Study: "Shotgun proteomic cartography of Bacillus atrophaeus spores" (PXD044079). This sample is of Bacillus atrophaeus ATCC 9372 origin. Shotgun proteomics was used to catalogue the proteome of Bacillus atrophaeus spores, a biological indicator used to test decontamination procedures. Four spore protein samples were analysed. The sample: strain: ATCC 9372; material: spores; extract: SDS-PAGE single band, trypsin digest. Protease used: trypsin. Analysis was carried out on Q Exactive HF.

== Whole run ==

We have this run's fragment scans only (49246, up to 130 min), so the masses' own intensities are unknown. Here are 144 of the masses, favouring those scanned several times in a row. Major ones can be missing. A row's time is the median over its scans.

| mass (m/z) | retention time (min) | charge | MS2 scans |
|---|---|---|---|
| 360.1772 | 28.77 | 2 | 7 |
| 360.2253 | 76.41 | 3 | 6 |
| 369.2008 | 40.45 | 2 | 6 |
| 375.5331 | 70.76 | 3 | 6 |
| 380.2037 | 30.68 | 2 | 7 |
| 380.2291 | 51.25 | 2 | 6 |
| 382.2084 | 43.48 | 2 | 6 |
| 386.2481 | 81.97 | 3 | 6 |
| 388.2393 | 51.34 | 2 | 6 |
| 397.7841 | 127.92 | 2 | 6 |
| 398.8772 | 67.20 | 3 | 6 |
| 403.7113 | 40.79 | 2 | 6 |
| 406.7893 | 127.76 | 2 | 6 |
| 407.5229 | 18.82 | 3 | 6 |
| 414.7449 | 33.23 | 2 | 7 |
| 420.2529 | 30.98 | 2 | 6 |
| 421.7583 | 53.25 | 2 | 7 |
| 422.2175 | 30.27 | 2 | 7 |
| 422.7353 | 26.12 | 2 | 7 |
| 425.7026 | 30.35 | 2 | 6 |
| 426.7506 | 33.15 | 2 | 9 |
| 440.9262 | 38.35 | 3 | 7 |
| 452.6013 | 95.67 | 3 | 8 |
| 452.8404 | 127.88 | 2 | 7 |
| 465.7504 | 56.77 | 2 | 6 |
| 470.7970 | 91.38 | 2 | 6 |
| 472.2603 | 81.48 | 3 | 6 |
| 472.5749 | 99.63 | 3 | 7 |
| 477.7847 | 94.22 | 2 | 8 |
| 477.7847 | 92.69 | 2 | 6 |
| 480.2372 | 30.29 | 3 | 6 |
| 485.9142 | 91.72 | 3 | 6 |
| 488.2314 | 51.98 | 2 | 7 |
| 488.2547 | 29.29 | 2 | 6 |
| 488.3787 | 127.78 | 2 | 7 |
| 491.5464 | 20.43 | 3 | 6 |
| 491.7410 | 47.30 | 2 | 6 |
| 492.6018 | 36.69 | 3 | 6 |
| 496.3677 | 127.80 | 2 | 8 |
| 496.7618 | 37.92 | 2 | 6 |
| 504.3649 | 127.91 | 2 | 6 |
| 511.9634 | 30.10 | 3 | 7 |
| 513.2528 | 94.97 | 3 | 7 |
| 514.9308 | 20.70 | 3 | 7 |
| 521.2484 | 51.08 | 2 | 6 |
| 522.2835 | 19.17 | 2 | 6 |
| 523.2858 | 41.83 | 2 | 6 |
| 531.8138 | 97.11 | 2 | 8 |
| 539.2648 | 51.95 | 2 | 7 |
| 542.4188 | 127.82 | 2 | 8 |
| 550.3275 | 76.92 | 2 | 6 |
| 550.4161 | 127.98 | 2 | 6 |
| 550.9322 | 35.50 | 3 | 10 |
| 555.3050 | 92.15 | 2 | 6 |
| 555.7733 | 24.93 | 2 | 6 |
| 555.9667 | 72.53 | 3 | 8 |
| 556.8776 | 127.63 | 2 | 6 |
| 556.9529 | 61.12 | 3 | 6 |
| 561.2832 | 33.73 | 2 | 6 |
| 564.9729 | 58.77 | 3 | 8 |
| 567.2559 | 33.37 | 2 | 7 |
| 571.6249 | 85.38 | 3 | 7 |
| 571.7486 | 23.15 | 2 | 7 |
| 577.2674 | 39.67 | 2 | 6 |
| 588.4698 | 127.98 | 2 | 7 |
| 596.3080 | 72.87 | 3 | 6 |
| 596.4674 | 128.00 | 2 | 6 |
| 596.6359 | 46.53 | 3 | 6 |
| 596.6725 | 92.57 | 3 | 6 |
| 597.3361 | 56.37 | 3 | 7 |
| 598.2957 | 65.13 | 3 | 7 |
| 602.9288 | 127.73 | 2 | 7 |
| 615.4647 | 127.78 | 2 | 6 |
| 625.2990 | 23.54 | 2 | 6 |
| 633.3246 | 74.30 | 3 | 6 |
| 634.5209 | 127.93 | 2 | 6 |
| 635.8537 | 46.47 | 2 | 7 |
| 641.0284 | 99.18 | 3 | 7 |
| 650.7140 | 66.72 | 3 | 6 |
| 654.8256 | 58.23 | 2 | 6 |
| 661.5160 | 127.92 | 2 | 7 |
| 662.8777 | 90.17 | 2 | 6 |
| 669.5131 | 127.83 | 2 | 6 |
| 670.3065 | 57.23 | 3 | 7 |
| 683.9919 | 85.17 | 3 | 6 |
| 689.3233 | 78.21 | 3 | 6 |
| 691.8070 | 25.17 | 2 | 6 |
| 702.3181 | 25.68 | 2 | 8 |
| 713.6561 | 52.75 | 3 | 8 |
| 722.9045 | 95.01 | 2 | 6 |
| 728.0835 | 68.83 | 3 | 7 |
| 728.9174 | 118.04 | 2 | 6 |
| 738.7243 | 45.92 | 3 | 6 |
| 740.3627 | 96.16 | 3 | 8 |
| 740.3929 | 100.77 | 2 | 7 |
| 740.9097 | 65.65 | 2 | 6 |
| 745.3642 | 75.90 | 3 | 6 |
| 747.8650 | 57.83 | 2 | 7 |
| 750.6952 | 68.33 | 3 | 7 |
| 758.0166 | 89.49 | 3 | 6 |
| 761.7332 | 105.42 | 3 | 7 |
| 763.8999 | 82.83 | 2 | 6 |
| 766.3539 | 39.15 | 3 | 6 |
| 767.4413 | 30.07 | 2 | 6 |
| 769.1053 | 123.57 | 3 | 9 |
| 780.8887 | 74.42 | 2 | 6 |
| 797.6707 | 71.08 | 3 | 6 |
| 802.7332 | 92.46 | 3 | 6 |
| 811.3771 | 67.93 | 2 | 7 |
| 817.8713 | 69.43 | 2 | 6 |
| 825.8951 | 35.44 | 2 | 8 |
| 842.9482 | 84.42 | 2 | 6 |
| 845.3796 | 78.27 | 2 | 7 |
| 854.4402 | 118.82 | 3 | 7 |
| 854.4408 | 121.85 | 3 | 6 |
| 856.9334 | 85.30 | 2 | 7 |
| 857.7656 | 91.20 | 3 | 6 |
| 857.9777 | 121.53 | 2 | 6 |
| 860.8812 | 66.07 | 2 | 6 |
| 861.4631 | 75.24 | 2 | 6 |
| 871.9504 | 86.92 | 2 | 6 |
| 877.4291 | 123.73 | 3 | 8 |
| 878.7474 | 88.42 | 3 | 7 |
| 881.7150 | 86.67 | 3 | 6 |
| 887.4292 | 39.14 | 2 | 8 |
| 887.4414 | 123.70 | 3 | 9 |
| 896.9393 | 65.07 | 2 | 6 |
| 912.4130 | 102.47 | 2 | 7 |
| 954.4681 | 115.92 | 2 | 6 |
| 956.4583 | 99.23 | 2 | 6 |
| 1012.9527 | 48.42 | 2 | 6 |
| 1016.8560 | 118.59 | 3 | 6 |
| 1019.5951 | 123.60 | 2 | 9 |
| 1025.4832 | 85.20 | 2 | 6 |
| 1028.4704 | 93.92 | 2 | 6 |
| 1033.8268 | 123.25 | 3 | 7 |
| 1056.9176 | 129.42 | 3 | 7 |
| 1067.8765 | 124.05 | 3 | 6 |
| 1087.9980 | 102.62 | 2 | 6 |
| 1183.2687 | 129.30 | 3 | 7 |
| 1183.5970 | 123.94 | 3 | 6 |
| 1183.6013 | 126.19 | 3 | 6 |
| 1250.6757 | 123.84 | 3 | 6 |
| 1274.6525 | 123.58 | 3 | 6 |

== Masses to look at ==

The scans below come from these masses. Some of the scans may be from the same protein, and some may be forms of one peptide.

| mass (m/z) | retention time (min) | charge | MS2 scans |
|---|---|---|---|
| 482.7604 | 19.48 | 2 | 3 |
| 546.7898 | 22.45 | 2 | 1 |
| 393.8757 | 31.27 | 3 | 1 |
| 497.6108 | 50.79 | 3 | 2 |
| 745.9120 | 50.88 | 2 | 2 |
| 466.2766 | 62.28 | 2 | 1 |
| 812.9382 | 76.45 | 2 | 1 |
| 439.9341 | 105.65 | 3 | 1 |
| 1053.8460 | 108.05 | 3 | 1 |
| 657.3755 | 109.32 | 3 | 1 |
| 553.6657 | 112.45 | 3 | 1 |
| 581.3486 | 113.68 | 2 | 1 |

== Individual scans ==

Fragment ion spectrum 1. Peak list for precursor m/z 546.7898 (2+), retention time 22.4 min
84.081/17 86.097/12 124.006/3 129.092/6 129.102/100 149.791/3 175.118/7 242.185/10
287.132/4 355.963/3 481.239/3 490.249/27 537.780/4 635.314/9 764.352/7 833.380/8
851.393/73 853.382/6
Top hit: IKSETMVER
Est. probability: 99%
Not ruled out: none close
From: GTPase HflX (hflX, A0ABN3Z9Y5)
Peaks accounted for: 175.118 y1, 635.314 y5, 764.352 y6, 851.393 y7, 490.249 y8^2+, 242.185 b2, 287.132 y2-NH3, 833.380 y7-H2O, 481.239 y8-H2O^2+, 537.780 prec-H2O^2+, 84.081 immonium K-NH3, 86.097 immonium L/I

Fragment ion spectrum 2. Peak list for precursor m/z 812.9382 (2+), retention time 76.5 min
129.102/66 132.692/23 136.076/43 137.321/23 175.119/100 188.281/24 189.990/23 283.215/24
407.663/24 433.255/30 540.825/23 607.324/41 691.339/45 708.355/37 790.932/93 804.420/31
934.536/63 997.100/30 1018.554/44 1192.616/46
Top hit: YLREELLTPYTAR
Est. probability: 99%
Not ruled out: none close
From: GTPase HflX (hflX, A0ABN3Z9Y5)
Peaks accounted for: 175.119 y1, 607.324 y5, 934.536 y8, 1192.616 y10, 433.255 b3, 691.339 b5, 804.420 b6, 1018.554 b8, 136.076 immonium Y

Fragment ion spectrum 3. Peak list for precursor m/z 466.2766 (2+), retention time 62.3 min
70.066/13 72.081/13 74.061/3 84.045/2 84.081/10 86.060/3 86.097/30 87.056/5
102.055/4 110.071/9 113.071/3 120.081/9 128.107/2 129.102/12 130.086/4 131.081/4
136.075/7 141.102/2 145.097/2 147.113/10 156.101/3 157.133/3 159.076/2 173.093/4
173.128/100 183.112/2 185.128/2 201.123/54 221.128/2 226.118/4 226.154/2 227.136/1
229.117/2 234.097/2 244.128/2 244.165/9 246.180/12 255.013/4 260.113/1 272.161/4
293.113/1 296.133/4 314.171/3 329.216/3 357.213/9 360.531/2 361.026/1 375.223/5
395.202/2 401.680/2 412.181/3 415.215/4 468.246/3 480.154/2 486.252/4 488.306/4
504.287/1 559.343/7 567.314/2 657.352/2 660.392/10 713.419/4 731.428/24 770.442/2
Top hit: SLATAIEVK
Est. probability: 99%
Not ruled out: none close
From: GTPase HflX (hflX, A0ABN3Z9Y5)
Peaks accounted for: 147.113 y1, 246.180 y2, 375.223 y3, 488.306 y4, 559.343 y5, 660.392 y6, 731.428 y7, 201.123 b2, 272.161 b3, 129.102 y1-H2O, 130.086 y1-NH3, 357.213 y3-H2O, 713.419 y7-H2O, 183.112 b2-H2O, 173.128 a2, 244.165 a3, 145.097 internal-AT-CO, 157.133 internal-LA-CO, 173.093 internal-AT, 185.128 internal-LA, 226.118 internal-ATA-H2O, 229.117 internal-EV, 244.128 internal-ATA, 314.171 internal-AIE, 415.215 internal-TAIE, 72.081 immonium V, 74.061 immonium T, 84.045 immonium E-H2O, 84.081 immonium K-NH3, 86.097 immonium L/I, 102.055 immonium E

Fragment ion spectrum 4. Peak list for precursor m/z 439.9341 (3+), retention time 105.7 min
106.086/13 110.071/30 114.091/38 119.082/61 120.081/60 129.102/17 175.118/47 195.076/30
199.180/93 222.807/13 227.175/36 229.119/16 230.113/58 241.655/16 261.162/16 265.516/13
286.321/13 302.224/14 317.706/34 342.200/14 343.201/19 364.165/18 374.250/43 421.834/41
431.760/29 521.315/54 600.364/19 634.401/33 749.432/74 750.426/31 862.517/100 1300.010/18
Top hit: TQLILDIFAKR
Est. probability: 99%
Not ruled out: none close
From: GTPase HflX (hflX, A0ABN3Z9Y5)
Peaks accounted for: 175.118 y1, 374.250 y3, 521.315 y4, 261.162 y4^2+, 634.401 y5, 317.706 y5^2+, 749.432 y6, 862.517 y7, 431.760 y7^2+, 230.113 b2, 343.201 b3, 600.364 y10-NH3^2+, 199.180 internal-LI-CO, 227.175 internal-LI, 229.119 internal-LD, 342.200 internal-ILD, 120.081 immonium F

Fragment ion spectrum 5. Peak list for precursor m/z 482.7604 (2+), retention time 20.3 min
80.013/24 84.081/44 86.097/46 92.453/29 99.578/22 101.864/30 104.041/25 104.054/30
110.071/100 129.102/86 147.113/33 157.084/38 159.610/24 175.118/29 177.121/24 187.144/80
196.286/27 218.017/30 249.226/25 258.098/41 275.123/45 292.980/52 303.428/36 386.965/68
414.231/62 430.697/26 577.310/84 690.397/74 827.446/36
Top hit: HHIMLSAR
Est. probability: 99%
Not ruled out: none close
From: GTPase HflX (hflX, A0ABN3Z9Y5)
Peaks accounted for: 175.118 y1, 577.310 y5, 690.397 y6, 827.446 y7, 414.231 y7^2+, 275.123 b2, 86.097 immonium L/I, 104.054 immonium M, 110.071 immonium H

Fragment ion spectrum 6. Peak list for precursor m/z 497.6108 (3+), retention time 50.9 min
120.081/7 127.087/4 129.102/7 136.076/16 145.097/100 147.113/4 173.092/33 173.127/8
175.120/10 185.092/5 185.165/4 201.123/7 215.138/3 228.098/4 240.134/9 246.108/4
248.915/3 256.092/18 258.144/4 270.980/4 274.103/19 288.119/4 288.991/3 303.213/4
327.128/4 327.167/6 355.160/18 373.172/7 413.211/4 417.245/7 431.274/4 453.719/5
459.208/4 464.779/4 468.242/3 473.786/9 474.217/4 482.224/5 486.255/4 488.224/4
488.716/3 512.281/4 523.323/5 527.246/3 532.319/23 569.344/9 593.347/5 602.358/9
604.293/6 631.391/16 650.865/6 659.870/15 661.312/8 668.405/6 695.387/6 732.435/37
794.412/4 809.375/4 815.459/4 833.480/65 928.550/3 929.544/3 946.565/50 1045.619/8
Top hit: TADGTVLTTVTQKR
Est. probability: 99%
Not ruled out: none close
From: GTPase HflX (hflX, A0ABN3Z9Y5)
Peaks accounted for: 175.120 y1, 303.213 y2, 431.274 y3, 532.319 y4, 631.391 y5, 732.435 y6, 833.480 y7, 417.245 y7^2+, 946.565 y8, 473.786 y8^2+, 523.323 y9^2+, 602.358 y11^2+, 659.870 y12^2+, 695.387 y13^2+, 173.092 b2, 288.119 b3, 928.550 y8-H2O, 929.544 y8-NH3, 464.779 y8-H2O^2+, 593.347 y11-H2O^2+, 650.865 y12-H2O^2+, 327.128 b4-H2O, 527.246 b6-H2O, 145.097 a2, 173.127 internal-TV-CO, 201.123 internal-TV, 215.138 internal-LT, 240.134 internal-GTV-H2O, 256.092 internal-DGT-H2O, 258.144 internal-GTV, 274.103 internal-DGT, 373.172 internal-DGTV

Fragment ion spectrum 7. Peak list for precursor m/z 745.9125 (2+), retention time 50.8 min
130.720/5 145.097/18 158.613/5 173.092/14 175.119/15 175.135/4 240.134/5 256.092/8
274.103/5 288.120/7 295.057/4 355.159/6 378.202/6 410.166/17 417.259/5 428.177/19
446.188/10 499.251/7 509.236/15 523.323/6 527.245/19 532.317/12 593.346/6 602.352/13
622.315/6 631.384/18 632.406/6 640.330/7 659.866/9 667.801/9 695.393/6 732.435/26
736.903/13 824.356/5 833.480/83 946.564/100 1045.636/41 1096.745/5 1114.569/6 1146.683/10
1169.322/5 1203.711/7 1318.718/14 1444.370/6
The same neutral mass as scan 6, in a different charge state and at about the same time. Shared peaks include scan 6's y5, y6, y7, y8, y9^2+, y11^2+, y12^2+ and y13^2+.
Top hit: TADGTVLTTVTQKR
Est. probability: 99%
Not ruled out: none close
From: GTPase HflX (hflX, A0ABN3Z9Y5)
Peaks accounted for: 175.119 y1, 532.317 y4, 631.384 y5, 732.435 y6, 833.480 y7, 946.564 y8, 1045.636 y9, 523.323 y9^2+, 1146.683 y10, 1203.711 y11, 602.352 y11^2+, 1318.718 y12, 659.866 y12^2+, 695.393 y13^2+, 173.092 b2, 288.120 b3, 446.188 b5, 593.346 y11-H2O^2+, 428.177 b5-H2O, 527.245 b6-H2O, 640.330 b7-H2O, 145.097 a2, 736.903 prec-H2O^2+, 256.092 internal-DGT-H2O, 274.103 internal-DGT

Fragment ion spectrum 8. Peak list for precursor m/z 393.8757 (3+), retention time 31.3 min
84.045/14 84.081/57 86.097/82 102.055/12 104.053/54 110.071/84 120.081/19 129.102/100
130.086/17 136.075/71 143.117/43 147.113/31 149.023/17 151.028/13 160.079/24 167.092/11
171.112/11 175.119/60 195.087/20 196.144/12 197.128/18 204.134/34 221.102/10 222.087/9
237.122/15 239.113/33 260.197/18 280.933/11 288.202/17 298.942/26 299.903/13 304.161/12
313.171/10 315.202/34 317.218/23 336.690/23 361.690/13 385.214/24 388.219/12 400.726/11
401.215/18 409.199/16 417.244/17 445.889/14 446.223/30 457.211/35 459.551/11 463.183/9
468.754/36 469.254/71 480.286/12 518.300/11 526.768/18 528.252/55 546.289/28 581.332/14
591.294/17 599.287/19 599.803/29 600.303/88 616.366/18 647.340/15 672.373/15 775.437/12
Top hit: NRADAATYIGK
Est. probability: 99%
Not ruled out: none close
From: GTPase HflX (hflX, A0ABN3Z9Y5)
Peaks accounted for: 147.113 y1, 204.134 y2, 317.218 y3, 480.286 y4, 581.332 y5, 457.211 b4, 528.252 b5, 599.287 b6, 129.102 y1-H2O, 130.086 y1-NH3, 84.081 immonium K-NH3, 86.097 immonium L/I, 136.075 immonium Y

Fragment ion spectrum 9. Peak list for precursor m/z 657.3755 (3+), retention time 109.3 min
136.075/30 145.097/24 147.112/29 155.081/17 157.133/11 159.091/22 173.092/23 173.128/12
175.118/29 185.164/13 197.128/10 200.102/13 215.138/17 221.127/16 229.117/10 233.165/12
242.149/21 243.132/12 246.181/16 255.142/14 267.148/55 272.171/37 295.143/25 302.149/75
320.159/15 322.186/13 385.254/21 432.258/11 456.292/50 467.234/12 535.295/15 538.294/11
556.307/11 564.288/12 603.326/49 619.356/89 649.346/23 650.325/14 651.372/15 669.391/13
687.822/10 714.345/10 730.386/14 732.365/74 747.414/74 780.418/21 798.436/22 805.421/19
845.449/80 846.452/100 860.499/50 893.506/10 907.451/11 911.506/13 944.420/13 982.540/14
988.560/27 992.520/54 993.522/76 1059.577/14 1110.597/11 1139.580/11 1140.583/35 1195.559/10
Top hit: EGKLQIELAQLQYALPR
Est. probability: 99%
Not ruled out: none close
From: GTPase HflX (hflX, A0ABN3Z9Y5)
Peaks accounted for: 175.118 y1, 272.171 y2, 385.254 y3, 456.292 y4, 619.356 y5, 747.414 y6, 860.499 y7, 988.560 y8, 1059.577 y9, 651.372 y11^2+, 556.307 b5, 669.391 b6, 798.436 b7, 911.506 b8, 982.540 b9, 1110.597 b10, 255.142 y2-NH3, 730.386 y6-NH3, 538.294 b5-H2O, 780.418 b7-H2O, 893.506 b8-H2O, 136.075 immonium Y

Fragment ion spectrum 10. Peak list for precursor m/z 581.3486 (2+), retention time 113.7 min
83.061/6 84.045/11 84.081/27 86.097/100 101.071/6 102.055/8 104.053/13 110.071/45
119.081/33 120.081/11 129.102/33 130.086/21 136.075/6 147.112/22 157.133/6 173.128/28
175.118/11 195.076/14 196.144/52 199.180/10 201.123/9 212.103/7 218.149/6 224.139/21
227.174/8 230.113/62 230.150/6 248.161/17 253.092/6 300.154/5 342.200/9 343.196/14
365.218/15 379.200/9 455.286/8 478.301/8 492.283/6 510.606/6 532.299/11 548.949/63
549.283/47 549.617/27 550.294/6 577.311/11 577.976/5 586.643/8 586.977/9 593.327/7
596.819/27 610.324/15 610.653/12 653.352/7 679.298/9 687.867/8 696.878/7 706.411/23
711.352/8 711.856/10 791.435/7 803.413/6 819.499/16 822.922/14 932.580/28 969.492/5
Against scan 4, the neutral mass is about 156.10 Da lighter. The peaks in common include that scan's b2 and b3. Shifted by that mass: scan 4's y3 to 218.149 (y2 here), y4 to 365.218 (y3 here), y5 to 478.301 (y4 here), y6 to 593.327 (y5 here), y7 to 706.411 (y6 here).
Top hit: TQLILDIFAK
Est. probability: 99%
Not ruled out: none close
From: GTPase HflX (hflX, A0ABN3Z9Y5)
Peaks accounted for: 147.112 y1, 218.149 y2, 365.218 y3, 478.301 y4, 593.327 y5, 706.411 y6, 819.499 y7, 932.580 y8, 230.113 b2, 343.196 b3, 129.102 y1-H2O, 130.086 y1-NH3, 201.123 y2-NH3, 212.103 b2-H2O, 342.200 internal-ILD, 455.286 internal-LILD, 84.045 immonium Q-NH3, 84.081 immonium K-NH3, 86.097 immonium L/I, 101.071 immonium Q, 120.081 immonium F

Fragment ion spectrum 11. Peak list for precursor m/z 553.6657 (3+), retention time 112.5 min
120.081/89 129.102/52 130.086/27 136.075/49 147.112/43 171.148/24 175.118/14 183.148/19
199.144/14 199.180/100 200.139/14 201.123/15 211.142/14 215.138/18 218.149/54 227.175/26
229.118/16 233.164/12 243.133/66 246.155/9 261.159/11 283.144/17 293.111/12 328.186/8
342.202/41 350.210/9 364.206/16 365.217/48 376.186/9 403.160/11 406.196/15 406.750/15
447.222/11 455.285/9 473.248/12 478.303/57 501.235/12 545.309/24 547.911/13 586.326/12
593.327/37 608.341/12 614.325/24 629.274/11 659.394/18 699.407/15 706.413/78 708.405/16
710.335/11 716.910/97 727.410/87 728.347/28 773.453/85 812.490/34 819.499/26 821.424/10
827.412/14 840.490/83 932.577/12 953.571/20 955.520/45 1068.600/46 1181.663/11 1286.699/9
Compared with scan 10, the neutral mass is about 497.29 Da heavier. Recurring here: scan 10's y1, y2, y3, y4, y5, y6, y7 and y8. Shifted by that mass: that scan's b2 to 727.410 (b6 here), b3 to 840.490 (b7 here).
Top hit: IIDRTQLILDIFAK
Est. probability: 99%
Not ruled out: none close
From: GTPase HflX (hflX, A0ABN3Z9Y5)
Peaks accounted for: 147.112 y1, 218.149 y2, 365.217 y3, 478.303 y4, 593.327 y5, 706.413 y6, 819.499 y7, 932.577 y8, 659.394 y11^2+, 716.910 y12^2+, 773.453 y13^2+, 227.175 b2, 342.202 b3, 727.410 b6, 364.206 b6^2+, 840.490 b7, 953.571 b8, 129.102 y1-H2O, 130.086 y1-NH3, 200.139 y2-H2O, 201.123 y2-NH3, 708.405 y12-NH3^2+, 199.180 a2, 229.118 internal-ID, 233.164 internal-IF-CO, 261.159 internal-IF, 376.186 internal-DIF, 447.222 internal-DIFA, 455.285 internal-LILD, 120.081 immonium F

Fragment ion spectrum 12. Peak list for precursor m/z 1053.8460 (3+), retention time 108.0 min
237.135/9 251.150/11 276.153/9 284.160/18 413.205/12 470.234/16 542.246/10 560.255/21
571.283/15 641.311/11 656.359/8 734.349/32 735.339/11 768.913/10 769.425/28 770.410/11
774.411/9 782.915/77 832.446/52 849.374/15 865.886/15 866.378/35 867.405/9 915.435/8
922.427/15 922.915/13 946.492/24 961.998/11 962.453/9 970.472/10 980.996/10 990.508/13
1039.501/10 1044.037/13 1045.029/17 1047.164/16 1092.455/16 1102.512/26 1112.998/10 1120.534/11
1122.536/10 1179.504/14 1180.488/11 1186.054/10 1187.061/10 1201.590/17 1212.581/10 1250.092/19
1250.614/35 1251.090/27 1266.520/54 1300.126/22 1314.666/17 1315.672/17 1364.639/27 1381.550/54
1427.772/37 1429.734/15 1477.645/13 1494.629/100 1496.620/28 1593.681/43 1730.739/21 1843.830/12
Top hit: STLEEVKEADVILHVIDSSNEDYTGHEK with an M+2 precursor
Est. probability: 99%
Not ruled out: none close
From: GTPase HflX (hflX, A0ABN3Z9Y5)
Peaks accounted for: 276.153 y2, 470.234 y4, 571.283 y5, 734.349 y6, 849.374 y7, 1092.455 y9, 1179.504 y10, 1266.520 y11, 1381.550 y12, 1494.629 y13, 1593.681 y14, 1730.739 y15, 865.886 y15^2+, 1843.830 y16, 922.427 y16^2+, 1186.054 y21^2+, 1250.092 y22^2+, 560.255 b5, 1102.512 b10, 1201.590 b11, 1314.666 b12, 1427.772 b13, 782.915 b14^2+, 832.446 b15^2+, 946.492 b17^2+, 1212.581 b22^2+, 284.160 b3-H2O, 413.205 b4-H2O, 542.246 b5-H2O, 641.311 b6-H2O, 970.472 b9-NH3, 774.411 b14-NH3^2+, 980.996 b18-H2O^2+, 1364.639 b25-NH3^2+, 1047.164 prec-H2O^3+, 237.135 internal-HV, 251.150 internal-LH, 1315.672 b12 iso1

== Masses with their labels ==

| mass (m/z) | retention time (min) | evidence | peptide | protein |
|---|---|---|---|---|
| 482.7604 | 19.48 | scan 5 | HHIMLSAR | hflX |
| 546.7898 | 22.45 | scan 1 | IKSETMVER | hflX |
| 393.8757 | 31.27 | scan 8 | NRADAATYIGK | hflX |
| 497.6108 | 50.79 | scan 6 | TADGTVLTTVTQKR | hflX |
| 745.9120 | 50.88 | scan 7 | TADGTVLTTVTQKR | hflX |
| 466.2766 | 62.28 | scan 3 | SLATAIEVK | hflX |
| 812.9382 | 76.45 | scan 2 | YLREELLTPYTAR | hflX |
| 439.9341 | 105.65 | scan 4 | TQLILDIFAKR | hflX |
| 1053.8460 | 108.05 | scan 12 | STLEEVKEADVILHVIDSSNEDYTGHEK with an M+2 precursor | hflX |
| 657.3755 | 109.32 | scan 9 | EGKLQIELAQLQYALPR | hflX |
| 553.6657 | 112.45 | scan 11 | IIDRTQLILDIFAK | hflX |
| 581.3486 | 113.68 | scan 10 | TQLILDIFAK | hflX |

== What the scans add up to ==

- Scans 1, 2, 3, 4, 5, 6, 7, 8, 9, 10, 11 and 12: 11 peptides of GTPase HflX (hflX, A0ABN3Z9Y5). These scans cover residues 39-63, 94-117, 122-138, 272-299, 336-343, 358-370 and 382-390 of its 420 residues.